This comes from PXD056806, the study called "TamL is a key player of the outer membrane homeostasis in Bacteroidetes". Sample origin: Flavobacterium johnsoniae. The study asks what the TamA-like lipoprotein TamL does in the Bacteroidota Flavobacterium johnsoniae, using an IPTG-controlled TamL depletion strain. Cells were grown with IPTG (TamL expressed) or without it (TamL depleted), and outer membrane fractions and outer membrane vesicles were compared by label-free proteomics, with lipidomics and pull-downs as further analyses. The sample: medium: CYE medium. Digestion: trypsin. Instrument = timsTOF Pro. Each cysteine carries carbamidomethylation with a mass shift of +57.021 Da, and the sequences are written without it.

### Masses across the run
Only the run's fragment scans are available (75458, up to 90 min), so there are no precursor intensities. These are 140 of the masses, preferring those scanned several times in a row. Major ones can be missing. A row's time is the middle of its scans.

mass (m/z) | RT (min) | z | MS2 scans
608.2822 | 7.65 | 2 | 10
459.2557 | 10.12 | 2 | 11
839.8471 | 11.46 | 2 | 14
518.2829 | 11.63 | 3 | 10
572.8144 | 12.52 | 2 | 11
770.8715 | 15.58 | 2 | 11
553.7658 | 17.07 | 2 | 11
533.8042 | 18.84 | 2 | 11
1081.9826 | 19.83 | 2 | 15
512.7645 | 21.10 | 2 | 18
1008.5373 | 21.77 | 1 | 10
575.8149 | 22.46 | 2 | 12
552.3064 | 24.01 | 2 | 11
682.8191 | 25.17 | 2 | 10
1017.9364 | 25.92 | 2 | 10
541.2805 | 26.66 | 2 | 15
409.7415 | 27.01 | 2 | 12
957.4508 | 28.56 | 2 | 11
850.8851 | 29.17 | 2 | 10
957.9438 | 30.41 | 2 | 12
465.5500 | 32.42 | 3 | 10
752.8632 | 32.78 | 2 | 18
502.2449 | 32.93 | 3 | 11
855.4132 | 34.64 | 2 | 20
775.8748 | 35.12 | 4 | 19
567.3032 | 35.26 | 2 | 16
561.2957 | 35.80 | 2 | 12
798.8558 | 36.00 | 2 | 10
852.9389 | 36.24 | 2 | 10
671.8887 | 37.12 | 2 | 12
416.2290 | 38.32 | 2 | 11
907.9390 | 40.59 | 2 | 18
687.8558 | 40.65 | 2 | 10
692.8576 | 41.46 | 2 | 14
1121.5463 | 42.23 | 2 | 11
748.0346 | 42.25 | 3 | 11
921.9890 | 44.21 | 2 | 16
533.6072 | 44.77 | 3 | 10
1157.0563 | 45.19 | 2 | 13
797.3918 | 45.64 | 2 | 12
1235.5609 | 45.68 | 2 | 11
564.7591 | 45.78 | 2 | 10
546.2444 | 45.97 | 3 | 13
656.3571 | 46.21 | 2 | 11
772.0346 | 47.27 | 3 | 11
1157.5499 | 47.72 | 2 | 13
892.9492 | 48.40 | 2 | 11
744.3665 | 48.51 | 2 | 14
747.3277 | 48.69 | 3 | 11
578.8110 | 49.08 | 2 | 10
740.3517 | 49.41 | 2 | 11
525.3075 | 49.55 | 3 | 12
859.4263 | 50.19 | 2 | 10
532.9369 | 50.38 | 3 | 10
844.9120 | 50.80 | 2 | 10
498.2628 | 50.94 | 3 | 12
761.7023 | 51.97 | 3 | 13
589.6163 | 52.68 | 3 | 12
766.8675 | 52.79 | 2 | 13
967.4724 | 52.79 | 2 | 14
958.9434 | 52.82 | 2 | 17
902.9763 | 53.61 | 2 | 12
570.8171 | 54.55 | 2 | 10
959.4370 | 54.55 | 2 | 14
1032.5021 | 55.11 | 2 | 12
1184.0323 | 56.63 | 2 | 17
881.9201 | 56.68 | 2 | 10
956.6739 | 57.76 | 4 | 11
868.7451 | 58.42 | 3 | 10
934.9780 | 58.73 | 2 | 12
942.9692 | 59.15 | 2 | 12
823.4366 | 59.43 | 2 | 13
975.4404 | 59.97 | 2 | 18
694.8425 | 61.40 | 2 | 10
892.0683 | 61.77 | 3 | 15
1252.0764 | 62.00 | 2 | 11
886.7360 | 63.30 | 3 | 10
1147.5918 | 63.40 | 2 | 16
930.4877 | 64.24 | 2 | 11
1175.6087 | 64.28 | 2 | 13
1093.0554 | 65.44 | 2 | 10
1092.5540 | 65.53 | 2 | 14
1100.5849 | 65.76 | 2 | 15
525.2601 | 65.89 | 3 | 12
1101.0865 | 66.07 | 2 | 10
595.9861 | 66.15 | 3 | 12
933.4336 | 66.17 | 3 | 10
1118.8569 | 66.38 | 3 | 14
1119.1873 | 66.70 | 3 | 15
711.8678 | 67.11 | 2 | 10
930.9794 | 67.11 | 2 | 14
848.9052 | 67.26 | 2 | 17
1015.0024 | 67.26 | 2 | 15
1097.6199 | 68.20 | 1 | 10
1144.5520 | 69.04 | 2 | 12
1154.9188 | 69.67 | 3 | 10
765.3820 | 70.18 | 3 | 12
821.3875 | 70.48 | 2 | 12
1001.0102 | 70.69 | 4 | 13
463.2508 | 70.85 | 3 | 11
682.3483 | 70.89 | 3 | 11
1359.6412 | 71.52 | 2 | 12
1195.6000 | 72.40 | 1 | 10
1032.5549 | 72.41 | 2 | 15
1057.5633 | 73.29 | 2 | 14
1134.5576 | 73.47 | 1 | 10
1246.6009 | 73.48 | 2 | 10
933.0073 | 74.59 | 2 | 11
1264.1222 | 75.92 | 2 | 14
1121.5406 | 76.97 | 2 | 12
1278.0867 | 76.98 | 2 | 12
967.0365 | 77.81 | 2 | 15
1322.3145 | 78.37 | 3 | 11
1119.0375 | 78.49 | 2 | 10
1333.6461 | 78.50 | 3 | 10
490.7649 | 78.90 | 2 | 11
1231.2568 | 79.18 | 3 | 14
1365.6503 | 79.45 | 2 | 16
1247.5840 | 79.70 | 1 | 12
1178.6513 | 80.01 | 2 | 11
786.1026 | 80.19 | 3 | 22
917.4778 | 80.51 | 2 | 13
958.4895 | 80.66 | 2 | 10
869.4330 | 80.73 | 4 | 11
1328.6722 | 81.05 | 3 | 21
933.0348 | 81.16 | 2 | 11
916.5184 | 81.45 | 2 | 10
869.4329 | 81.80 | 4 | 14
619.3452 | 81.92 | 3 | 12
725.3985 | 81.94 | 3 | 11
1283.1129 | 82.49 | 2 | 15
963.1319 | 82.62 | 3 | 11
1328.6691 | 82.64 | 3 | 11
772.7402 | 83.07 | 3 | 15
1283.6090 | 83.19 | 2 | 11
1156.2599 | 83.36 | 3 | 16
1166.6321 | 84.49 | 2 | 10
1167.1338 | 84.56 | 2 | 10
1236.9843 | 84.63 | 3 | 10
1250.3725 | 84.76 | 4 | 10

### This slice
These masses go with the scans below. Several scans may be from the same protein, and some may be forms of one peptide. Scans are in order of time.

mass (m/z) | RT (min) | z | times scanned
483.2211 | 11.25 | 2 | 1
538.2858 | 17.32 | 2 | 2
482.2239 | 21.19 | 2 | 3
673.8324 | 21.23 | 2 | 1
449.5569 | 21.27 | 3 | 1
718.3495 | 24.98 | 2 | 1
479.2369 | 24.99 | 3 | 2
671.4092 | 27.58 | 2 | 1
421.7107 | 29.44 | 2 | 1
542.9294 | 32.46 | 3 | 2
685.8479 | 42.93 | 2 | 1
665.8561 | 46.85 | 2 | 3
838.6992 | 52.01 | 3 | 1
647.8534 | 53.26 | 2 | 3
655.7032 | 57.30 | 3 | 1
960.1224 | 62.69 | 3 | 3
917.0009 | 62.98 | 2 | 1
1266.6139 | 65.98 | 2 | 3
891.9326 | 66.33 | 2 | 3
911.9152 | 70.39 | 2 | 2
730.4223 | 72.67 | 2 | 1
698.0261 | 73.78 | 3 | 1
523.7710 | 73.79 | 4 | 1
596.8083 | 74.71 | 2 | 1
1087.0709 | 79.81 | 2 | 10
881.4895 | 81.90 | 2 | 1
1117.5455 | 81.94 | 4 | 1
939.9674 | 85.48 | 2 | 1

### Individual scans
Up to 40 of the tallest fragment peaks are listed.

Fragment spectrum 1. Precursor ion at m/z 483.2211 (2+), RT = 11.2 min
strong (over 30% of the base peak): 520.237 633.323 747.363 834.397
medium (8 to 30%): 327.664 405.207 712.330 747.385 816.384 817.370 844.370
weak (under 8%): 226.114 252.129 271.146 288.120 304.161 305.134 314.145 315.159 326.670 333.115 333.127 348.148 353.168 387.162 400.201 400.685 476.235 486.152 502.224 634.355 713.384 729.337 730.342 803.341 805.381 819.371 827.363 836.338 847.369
Suggested sequence: MSNIDTER - 0.99
Identified fragments: y2 (304.161); y3 (405.207); y4 (520.237); y5 (633.323); y6 (747.363); y7 (834.397); b3 (333.127); y4-H2O (502.224); y6-NH3 (730.342); y7-H2O (816.384); y7-NH3 (817.370)

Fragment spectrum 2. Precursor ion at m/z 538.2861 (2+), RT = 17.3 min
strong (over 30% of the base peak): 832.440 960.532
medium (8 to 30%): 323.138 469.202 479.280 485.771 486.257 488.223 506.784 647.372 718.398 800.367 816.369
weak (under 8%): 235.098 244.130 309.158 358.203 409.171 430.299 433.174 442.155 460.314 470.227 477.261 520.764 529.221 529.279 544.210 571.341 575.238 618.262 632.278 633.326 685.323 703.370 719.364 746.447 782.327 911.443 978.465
Suggested sequence: DKNEELSIK - 0.99
Identified fragments: y4 (460.314); y6 (718.398); y7 (832.440); y8 (960.532); b2 (244.130); b7 (816.369); y5-H2O (571.341); b4-H2O (469.202); b8-H2O (911.443); prec-H2O^2 (529.279)

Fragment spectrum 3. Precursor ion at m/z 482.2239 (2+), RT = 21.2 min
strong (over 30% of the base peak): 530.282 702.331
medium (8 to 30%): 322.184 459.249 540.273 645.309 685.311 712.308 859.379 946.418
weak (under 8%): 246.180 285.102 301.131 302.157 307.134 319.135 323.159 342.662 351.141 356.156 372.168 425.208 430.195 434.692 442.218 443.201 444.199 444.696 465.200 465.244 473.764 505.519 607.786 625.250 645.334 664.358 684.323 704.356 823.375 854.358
Suggested sequence: NFFNYMK - 0.85; alternatively anything else - 0.15
Identified fragments: y5 (702.331); y6^2 (425.208); y5-NH3 (685.311)

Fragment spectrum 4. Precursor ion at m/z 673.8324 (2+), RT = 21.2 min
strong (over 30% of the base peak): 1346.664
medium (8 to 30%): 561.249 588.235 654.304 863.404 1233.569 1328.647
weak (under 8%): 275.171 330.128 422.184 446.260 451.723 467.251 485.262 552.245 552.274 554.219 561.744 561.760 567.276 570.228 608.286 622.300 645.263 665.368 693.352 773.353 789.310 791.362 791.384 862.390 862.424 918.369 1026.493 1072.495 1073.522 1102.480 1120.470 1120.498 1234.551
Suggested sequence: LLEEAHSYEAGK - 0.99
Identified fragments: y3 (275.171); y5 (567.276); y6 (654.304); y7 (791.362); y8 (862.390); y10 (1120.498); y11 (1233.569); b4 (485.262); b6 (693.352); b9 (1072.495); y7-H2O (773.353); y10-H2O (1102.480); y10-NH3^2 (552.245); y11-H2O^2 (608.286); b4-H2O (467.251); internal EEA (330.128)

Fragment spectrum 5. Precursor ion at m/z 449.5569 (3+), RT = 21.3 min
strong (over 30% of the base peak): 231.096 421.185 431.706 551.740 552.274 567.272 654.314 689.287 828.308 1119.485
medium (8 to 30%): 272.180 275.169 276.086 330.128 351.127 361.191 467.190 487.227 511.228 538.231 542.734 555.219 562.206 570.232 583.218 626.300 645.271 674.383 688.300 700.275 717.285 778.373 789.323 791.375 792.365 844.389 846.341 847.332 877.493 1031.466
The same neutral mass as scan 4, in a different charge state and at about the same time. The peaks in common include that scan's y3, y5, y6 and y7.
Suggested sequence: LLEEAHSYEAGK - 0.90
Identified fragments: y3 (275.169); y5 (567.272); y6 (654.314); y7 (791.375); y8^2 (431.706); y8-H2O (844.389); y9-H2O^2 (487.227); y10-H2O^2 (551.740); internal EEA (330.128); internal EEAH (467.190)

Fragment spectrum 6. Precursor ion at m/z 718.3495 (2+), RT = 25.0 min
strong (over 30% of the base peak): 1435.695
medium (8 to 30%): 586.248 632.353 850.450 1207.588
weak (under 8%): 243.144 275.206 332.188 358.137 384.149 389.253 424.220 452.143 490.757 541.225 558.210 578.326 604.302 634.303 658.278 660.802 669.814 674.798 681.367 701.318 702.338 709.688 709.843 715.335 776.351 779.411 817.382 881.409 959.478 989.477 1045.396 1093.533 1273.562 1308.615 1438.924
Suggested sequence: VENNEAFWGNKK - 0.99
Identified fragments: y2 (275.206); y3 (389.253); y5 (632.353); y6 (779.411); y7 (850.450); y9 (1093.533); y10 (1207.588); y10^2 (604.302); b5 (586.248); prec-NH3^2 (709.843); prec (1435.695); internal ENN (358.137)

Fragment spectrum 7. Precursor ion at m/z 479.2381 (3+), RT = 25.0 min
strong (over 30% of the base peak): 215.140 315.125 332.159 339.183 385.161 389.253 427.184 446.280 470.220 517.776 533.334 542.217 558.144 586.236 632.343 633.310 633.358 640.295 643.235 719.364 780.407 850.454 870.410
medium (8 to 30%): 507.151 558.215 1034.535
Same neutral mass as scan 6, at another charge and at about the same time. The peaks in common include scan 6's b5, y3, y5 and y7.
Suggested sequence: VENNEAFWGNKK - 0.90
Identified fragments: y3 (389.253); y4 (446.280); y5 (632.343); y7 (850.454); b5 (586.236)

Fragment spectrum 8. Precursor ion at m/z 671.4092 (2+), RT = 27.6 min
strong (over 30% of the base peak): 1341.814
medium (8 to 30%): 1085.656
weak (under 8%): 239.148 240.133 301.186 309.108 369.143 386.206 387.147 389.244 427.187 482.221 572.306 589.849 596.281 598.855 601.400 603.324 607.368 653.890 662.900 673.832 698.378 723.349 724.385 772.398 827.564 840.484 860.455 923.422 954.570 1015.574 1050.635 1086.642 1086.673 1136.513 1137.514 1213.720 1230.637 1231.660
Suggested sequence: KQEELLVLNKK - 0.99
Identified fragments: y3 (389.244); y5 (601.400); y7 (827.564); y9 (1085.656); y10 (1213.720); y10^2 (607.368); b3 (386.206); b7 (840.484); y10-NH3^2 (598.855); b2-H2O (239.148); b2-NH3 (240.133); b6-NH3 (724.385); b10-NH3^2 (589.849); prec-NH3^2 (662.900); prec (1341.814)

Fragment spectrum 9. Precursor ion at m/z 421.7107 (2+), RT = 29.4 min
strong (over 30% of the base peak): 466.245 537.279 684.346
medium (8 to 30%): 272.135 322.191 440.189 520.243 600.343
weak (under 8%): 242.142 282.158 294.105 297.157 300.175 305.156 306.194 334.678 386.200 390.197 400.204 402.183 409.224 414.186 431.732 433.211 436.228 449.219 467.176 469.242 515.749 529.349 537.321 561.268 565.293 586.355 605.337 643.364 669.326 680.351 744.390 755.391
Suggested sequence: SAFAGSFR - 0.99
Identified fragments: y2 (322.191); y3 (409.224); y4 (466.245); y5 (537.279); y7 (755.391); y4-NH3 (449.219)

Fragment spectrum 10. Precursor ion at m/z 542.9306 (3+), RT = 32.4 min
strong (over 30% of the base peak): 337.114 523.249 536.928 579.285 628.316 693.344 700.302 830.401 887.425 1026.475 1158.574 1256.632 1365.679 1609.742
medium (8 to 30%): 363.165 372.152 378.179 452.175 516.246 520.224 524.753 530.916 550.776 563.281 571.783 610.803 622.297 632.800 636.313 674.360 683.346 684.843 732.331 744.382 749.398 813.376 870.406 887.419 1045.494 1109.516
Suggested sequence: QDQPLGTGHAIMCAK - 0.99
Identified fragments: y3 (378.179); y5 (622.297); y6 (693.344); y7 (830.401); y8 (887.425); y10 (1045.494); y10^2 (523.249); y11 (1158.574); y12^2 (628.316); b3 (372.152); y7-NH3 (813.376); y8-NH3 (870.406); y13-H2O (1365.679); y13-H2O^2 (683.346); b4-NH3 (452.175); b11-H2O^2 (550.776); b14-NH3^2 (732.331); prec-H2O^3 (536.928)

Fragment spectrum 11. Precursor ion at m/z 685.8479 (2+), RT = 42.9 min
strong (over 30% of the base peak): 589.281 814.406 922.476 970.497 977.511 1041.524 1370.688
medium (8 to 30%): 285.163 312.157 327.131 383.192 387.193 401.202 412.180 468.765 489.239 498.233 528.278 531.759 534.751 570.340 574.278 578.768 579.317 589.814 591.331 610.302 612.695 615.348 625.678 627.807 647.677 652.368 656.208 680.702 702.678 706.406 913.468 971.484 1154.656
Suggested sequence: ESIAGVDENAPIR - 0.90
Identified fragments: y5 (570.340); y7 (814.406); y8 (913.468); y9 (970.497); y10 (1041.524); b4 (401.202); b3-H2O (312.157); b4-H2O (383.192); prec (1370.688); internal ENAP (412.180)

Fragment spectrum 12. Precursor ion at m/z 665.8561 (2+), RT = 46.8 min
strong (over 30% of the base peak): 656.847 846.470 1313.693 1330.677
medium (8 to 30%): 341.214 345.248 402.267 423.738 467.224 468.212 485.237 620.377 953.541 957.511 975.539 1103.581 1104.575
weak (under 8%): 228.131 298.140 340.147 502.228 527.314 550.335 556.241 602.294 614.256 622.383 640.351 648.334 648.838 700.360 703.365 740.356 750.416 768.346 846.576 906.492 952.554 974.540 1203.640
Suggested sequence: QVEQPEAFGVVK - 0.99
Identified fragments: y3 (345.248); y4 (402.267); y6 (620.377); y8 (846.470); y8^2 (423.738); y9 (974.540); y10 (1103.581); b2 (228.131); b4 (485.237); y9-NH3 (957.511); b3-NH3 (340.147); b4-H2O (467.224); b4-NH3 (468.212); prec-H2O^2 (656.847); internal PEA (298.140); internal PEAFG (502.228); y10+i (1104.575)

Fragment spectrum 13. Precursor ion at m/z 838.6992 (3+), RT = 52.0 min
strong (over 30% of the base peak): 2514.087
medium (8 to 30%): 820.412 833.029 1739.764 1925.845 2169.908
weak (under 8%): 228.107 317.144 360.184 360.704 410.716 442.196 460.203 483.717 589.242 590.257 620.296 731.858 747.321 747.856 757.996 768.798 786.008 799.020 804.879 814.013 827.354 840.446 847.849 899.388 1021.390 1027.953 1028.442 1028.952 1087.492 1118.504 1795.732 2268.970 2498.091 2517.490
Suggested sequence: TGSVDEWMDCGNKDVTVETNTR - 0.90
Identified fragments: y5 (620.296); y6^2 (360.184); y7 (820.412); y7^2 (410.716); y14^2 (804.879); y15 (1739.764); y16 (1925.845); y17^2 (1027.953); y18 (2169.908); y19 (2268.970); y20^3 (786.008); b5 (460.203); b6 (589.242); b9 (1021.390); b15^2 (847.849); b16 (1795.732); b5-H2O (442.196); prec-NH3^3 (833.029); prec (2514.087); internal TNT (317.144)

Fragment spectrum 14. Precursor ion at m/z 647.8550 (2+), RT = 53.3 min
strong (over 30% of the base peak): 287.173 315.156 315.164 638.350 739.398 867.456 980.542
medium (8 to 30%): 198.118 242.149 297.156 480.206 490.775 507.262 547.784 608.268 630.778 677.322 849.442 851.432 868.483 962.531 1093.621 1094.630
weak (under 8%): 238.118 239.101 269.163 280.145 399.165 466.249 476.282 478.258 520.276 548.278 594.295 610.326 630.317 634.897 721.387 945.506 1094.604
Suggested sequence: NSLIQTYSQIK - 0.99
Identified fragments: y5 (638.350); y6 (739.398); y7 (867.456); y8 (980.542); y8^2 (490.775); y9 (1093.621); b3 (315.164); y6-H2O (721.387); y7-H2O (849.442); y8-H2O (962.531); b3-H2O (297.156); a3 (287.173); internal IQ (242.149); internal QTYS (480.206)

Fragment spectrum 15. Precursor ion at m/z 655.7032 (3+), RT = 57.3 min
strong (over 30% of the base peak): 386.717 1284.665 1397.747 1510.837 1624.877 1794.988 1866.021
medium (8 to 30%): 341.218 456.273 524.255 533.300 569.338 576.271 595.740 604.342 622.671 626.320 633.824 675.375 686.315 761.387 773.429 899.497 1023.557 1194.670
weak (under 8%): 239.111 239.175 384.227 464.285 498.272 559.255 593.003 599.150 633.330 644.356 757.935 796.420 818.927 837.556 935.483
Suggested sequence: VAGLNIIRPSGDPAAGSTIR - 0.99
Identified fragments: y5 (533.300); y6 (604.342); y7 (675.375); y8^2 (386.717); y13 (1284.665); y14 (1397.747); y15 (1510.837); y16 (1624.877); y18 (1794.988); y19 (1866.021); b4 (341.218)

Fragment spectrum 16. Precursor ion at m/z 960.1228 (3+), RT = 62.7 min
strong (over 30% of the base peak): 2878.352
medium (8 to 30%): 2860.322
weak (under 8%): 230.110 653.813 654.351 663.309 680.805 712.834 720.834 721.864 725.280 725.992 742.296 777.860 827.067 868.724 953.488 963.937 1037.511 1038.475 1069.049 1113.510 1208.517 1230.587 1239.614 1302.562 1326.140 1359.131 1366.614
Suggested sequence: QTGDPNEPTREVNPNEFALDGSYSLK - 0.60; alternatively anything else - 0.40
Identified fragments: y6 (654.351); y9 (953.488); y14^2 (777.860); y19^2 (1069.049); b2 (230.110); b7 (742.296); b25^2 (1366.614); y12-H2O^2 (663.309); y22-NH3^2 (1230.587); b7-NH3 (725.280); b11-NH3 (1208.517); b12-H2O^2 (653.813)

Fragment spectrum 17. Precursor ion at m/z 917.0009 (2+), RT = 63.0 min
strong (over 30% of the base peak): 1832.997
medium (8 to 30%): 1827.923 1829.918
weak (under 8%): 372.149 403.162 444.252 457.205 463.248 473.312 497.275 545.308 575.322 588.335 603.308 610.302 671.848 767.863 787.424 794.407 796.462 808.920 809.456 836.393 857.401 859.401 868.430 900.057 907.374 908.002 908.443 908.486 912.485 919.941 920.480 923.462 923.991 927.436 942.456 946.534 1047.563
Suggested sequence: KSDLTGAISTVTADNLVK - 0.90
Identified fragments: y4 (473.312); y5 (588.335); y10 (1047.563); b4 (444.252); b16^2 (794.407); b14-H2O^2 (671.848); prec-H2O^2 (908.002); prec-NH3^2 (908.486); prec (1832.997)

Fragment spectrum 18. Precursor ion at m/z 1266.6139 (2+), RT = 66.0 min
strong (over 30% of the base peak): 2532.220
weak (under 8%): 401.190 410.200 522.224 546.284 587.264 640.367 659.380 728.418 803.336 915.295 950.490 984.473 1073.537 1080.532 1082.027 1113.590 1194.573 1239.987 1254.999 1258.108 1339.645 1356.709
Suggested sequence: ELQGVLDNN(deam)IQNGGEYQINDGIK - 0.35; alternatively ELQGVLDN(deam)NIQNGGEYQINDGIK - 0.35; alternatively ELQGVLDNNIQN(deam)GGEYQINDGIK - 0.20; alternatively anything else - 0.10
Identified fragments for the leading candidate: y5 (546.284); y6 (659.380); y8 (950.490); b6 (640.367); b9 (984.473); b12 (1339.645); b4-H2O (410.200); b10-NH3 (1080.532); prec-NH3^2 (1258.108); prec (2532.220)

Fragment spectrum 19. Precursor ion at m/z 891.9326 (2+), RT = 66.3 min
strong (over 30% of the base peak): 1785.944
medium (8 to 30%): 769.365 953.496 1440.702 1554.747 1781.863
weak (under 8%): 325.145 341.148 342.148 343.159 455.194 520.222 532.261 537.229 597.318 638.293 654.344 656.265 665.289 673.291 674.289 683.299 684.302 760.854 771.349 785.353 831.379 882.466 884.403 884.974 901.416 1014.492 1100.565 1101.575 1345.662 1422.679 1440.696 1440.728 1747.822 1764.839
Suggested sequence: EVNPNEFALDGSYSLK - 0.99
Identified fragments: y5 (597.318); y6 (654.344); y7 (769.365); y8 (882.466); y9 (953.496); y10 (1100.565); y13 (1440.702); y14 (1554.747); b3 (343.159); b6 (683.299); b8 (901.416); b9 (1014.492); y13-H2O (1422.679); b3-H2O (325.145); b5-NH3 (537.229); b6-H2O (665.289); internal PNE (341.148); y10+i (1101.575)

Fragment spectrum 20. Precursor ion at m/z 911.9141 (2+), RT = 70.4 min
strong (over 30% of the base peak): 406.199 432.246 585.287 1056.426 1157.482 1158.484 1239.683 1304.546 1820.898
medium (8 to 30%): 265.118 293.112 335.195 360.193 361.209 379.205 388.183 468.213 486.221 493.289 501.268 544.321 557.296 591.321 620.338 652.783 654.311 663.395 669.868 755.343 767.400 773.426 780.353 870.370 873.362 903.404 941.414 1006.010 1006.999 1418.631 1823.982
Suggested sequence: EYLLFTDADCYPTSK - 0.99
Identified fragments: y3 (335.195); y4 (432.246); y6 (755.343); y7 (870.370); y8 (941.414); y9 (1056.426); y10 (1157.482); y11 (1304.546); y11^2 (652.783); b2 (293.112); b3 (406.199); b6 (767.400); b3-H2O (388.183); b4-H2O (501.268); a2 (265.118); prec-NH3^2 (903.404); y10+i (1158.484)
Looks chimeric with: ELNEVPAANITQALQGR (2+), giving b4 (486.221); y5 (544.321); b5 (585.287); y7 (773.426); y12 (1239.683)

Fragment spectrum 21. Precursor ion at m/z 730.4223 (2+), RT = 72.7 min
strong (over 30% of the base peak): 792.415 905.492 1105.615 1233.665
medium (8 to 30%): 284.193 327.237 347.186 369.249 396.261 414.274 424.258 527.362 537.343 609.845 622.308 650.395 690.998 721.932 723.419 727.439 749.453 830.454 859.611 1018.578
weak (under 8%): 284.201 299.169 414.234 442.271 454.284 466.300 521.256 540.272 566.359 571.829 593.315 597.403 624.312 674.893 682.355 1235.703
Suggested sequence: LLGASIIGLTSSAEK - 0.99
Identified fragments: y3 (347.186); y5 (521.256); y6 (622.308); y8 (792.415); y9 (905.492); y10 (1018.578); y11 (1105.615); y13 (1233.665); b3 (284.193); b5 (442.271); b5-H2O (424.258); b6-H2O (537.343); a5 (414.274)

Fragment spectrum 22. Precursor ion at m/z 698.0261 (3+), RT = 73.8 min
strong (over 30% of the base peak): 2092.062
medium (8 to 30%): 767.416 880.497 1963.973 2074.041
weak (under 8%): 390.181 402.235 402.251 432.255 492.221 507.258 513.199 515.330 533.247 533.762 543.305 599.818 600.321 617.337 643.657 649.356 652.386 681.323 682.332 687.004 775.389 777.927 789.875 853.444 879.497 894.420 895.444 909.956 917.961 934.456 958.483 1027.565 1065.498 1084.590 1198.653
Suggested sequence: KEEFFNVNGFIDHIQVR - 0.99
Identified fragments: y3 (402.251); y4 (515.330); y5 (652.386); y6 (767.416); y7 (880.497); y8 (1027.565); y9 (1084.590); y10 (1198.653); y10^2 (599.818); y11^2 (649.356); y14^2 (853.444); y15^2 (917.961); y16 (1963.973); b5 (681.323); b7 (894.420); b9 (1065.498); b9^2 (533.247); b15^2 (909.956); prec (2092.062); y10^2+i (600.321)

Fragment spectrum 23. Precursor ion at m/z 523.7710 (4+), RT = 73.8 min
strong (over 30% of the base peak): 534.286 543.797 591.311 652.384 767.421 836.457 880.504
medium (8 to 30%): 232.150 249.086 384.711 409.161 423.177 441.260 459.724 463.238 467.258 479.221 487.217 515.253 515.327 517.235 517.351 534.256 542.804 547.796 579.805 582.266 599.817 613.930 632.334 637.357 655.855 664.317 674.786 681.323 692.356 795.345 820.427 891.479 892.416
The same neutral mass as scan 22, in a different charge state and at about the same time. The peaks in common include that scan's b5, y4, y5, y6, y7 and y10^2.
Suggested sequence: KEEFFNVNGFIDHIQVR - 0.99
Identified fragments: y4 (515.327); y5 (652.384); y6 (767.421); y7 (880.504); y9^2 (542.804); y10^2 (599.817); b4 (534.256); b5 (681.323); y9-NH3^2 (534.286); y10-NH3^2 (591.311); b4-NH3 (517.235)

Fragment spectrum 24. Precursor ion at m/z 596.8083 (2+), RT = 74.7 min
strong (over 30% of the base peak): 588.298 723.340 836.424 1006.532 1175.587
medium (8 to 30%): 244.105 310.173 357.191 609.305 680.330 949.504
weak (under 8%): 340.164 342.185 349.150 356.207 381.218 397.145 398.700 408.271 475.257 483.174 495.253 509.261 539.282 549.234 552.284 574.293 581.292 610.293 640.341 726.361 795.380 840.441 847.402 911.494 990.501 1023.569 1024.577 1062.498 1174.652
Suggested sequence: unassigned

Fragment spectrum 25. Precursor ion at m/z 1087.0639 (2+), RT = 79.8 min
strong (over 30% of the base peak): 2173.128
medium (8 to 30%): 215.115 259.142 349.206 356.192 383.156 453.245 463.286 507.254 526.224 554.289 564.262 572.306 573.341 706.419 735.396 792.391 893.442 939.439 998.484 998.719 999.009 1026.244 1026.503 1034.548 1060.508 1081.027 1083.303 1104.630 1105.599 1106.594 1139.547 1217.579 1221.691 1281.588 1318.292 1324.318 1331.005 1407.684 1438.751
Suggested sequence: none found

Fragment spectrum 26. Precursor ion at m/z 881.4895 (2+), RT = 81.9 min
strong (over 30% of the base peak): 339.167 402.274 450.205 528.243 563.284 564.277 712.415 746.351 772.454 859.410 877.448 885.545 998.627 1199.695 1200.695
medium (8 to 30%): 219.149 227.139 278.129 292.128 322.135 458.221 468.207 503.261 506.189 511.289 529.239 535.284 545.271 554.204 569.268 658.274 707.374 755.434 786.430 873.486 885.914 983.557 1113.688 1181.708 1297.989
Suggested sequence: GTYQLSNLLQELALAK - 0.90
Identified fragments: y4 (402.274); y7 (772.454); y8 (885.545); y9 (998.627); y11 (1199.695); b3 (322.135); b4 (450.205); b5 (563.284); b8 (877.448); y7-NH3 (755.434); y11-H2O (1181.708); y13-NH3^2 (712.415); b5-H2O (545.271); b7-H2O (746.351); internal YQ (292.128)

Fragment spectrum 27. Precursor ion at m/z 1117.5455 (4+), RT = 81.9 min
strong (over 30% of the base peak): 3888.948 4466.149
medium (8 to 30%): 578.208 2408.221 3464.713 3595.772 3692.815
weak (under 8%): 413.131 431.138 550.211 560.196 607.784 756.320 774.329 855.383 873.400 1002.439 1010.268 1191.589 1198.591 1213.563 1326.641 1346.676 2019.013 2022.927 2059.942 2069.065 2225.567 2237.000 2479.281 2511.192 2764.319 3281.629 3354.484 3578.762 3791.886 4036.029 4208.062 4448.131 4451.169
Suggested sequence: unidentified

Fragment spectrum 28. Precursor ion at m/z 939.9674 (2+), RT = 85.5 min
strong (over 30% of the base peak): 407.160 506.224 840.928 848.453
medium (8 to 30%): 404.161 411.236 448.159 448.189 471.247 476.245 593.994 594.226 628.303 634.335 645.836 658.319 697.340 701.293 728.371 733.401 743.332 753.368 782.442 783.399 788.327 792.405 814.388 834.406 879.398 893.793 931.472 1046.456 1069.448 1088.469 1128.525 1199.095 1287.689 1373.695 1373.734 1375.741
Suggested sequence: DQYVSFFQLLDQFTK - 0.60; alternatively anything else - 0.40
Identified fragments: y11 (1373.695); b3 (407.160); b4 (506.224); b9 (1128.525); y6-H2O (733.401); y12-NH3^2 (728.371); prec-NH3^2 (931.472)

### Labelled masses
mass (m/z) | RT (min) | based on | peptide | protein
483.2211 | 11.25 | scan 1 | MSNIDTER | Outer membrane protein TolC (A0A1M5H402)
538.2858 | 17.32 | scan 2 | DKNEELSIK | fmt
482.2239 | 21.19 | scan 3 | NFFNYMK | Hypothetical lipoprotein (A5FNN3)
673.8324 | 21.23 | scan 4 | LLEEAHSYEAGK | fmt
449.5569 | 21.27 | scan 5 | LLEEAHSYEAGK | fmt
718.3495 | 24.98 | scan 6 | VENNEAFWGNKK | Glycosyltransferase, catalytic subunit of cellulose synthase and poly-beta-1,6-N-acetylglucosamine synthase (A0A1M7DM90)
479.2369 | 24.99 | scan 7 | VENNEAFWGNKK | Glycosyltransferase, catalytic subunit of cellulose synthase and poly-beta-1,6-N-acetylglucosamine synthase (A0A1M7DM90)
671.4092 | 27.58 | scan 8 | KQEELLVLNKK | Outer membrane protein TolC (A0A1M5H402)
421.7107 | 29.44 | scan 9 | SAFAGSFR | Type IX secretion system protein PorV domain-containing protein (A0A1M5GEL9)
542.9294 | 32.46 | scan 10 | QDQPLGTGHAIMCAK | Nucleotidyl transferase (A5FL23)
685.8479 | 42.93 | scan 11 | ESIAGVDENAPIR | Alpha,alpha-trehalase (A0A1M5H3G3)
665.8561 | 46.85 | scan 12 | QVEQPEAFGVVK | Nucleotidyl transferase (A5FL23)
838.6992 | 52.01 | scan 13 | TGSVDEWMDCGNKDVTVETNTR | Nucleotidyl transferase (A5FL23)
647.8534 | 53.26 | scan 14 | NSLIQTYSQIK | Nucleotidyl transferase (A5FL23)
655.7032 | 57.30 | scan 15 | VAGLNIIRPSGDPAAGSTIR | Iron complex outermembrane recepter protein (A0A1M5QLZ0)
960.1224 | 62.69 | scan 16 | QTGDPNEPTREVNPNEFALDGSYSLK (uncertain) | Type IX secretion system protein PorV domain-containing protein (A0A1M5GEL9), if the peptide is right
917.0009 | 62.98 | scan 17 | KSDLTGAISTVTADNLVK | Iron complex outermembrane recepter protein (A0A1M5QLZ0)
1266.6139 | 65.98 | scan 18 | ELQGVLDNN(deam)IQNGGEYQINDGIK (site uncertain) | Nucleotidyl transferase (A5FL23)
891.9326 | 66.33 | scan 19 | EVNPNEFALDGSYSLK | Type IX secretion system protein PorV domain-containing protein (A0A1M5GEL9)
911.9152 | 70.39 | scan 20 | EYLLFTDADCYPTSK | Glycosyltransferase, catalytic subunit of cellulose synthase and poly-beta-1,6-N-acetylglucosamine synthase (A0A1M7DM90)
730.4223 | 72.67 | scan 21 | LLGASIIGLTSSAEK | Alcohol dehydrogenase, zinc-binding domain protein (A5FNA0)
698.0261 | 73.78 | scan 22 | KEEFFNVNGFIDHIQVR | Glycosyltransferase, catalytic subunit of cellulose synthase and poly-beta-1,6-N-acetylglucosamine synthase (A0A1M7DM90)
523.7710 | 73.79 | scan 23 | KEEFFNVNGFIDHIQVR | Glycosyltransferase, catalytic subunit of cellulose synthase and poly-beta-1,6-N-acetylglucosamine synthase (A0A1M7DM90)
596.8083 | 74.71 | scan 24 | no label | -
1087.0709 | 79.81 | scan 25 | no label | -
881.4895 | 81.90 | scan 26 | GTYQLSNLLQELALAK | Alpha,alpha-trehalase (A0A1M5H3G3)
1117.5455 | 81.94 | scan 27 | no label | -
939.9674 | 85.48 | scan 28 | DQYVSFFQLLDQFTK (uncertain) | Uncharacterized protein (A5FBW9), if the peptide is right

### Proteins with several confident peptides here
- Scans 1 and 8: 2 peptides of Outer membrane protein TolC (SAMN05444388_101684, A0A1M5H402). These scans cover residues 199-206 and 263-273 of its 444 residues.
- Scans 2, 4 and 5: 2 peptides of Methionyl-tRNA formyltransferase (fmt, A5FNN7). These scans cover residues 242-250 and 256-267 of its 315 residues.
- Scans 6, 7, 20, 22 and 23: 3 peptides of Glycosyltransferase, catalytic subunit of cellulose synthase and poly-beta-1,6-N-acetylglucosamine synthase (SAMN05444388_103204, A0A1M7DM90). These scans cover residues 102-113, 126-140 and 207-223 of its 368 residues.
- Scans 9 and 19: 2 peptides of Type IX secretion system protein PorV domain-containing protein (SAMN05444388_101379, A0A1M5GEL9). These scans cover residues 104-111 and 132-147 of its 402 residues. Scan 16 may belong here too.
- Scans 10, 12, 13, 14 and 18: 5 peptides of Nucleotidyl transferase (Fjoh_1064, A5FL23). These scans cover residues 86-100, 134-145, 183-205, 216-237 and 297-307 of its 338 residues.
- Scans 11 and 26: 2 peptides of Alpha,alpha-trehalase (SAMN05444388_101688, A0A1M5H3G3). These scans cover residues 50-65 and 495-507 of its 621 residues.
- Scans 15 and 17: 2 peptides of Iron complex outermembrane recepter protein (SAMN05444388_10784, A0A1M5QLZ0). These scans cover residues 131-148 and 162-181 of its 1005 residues.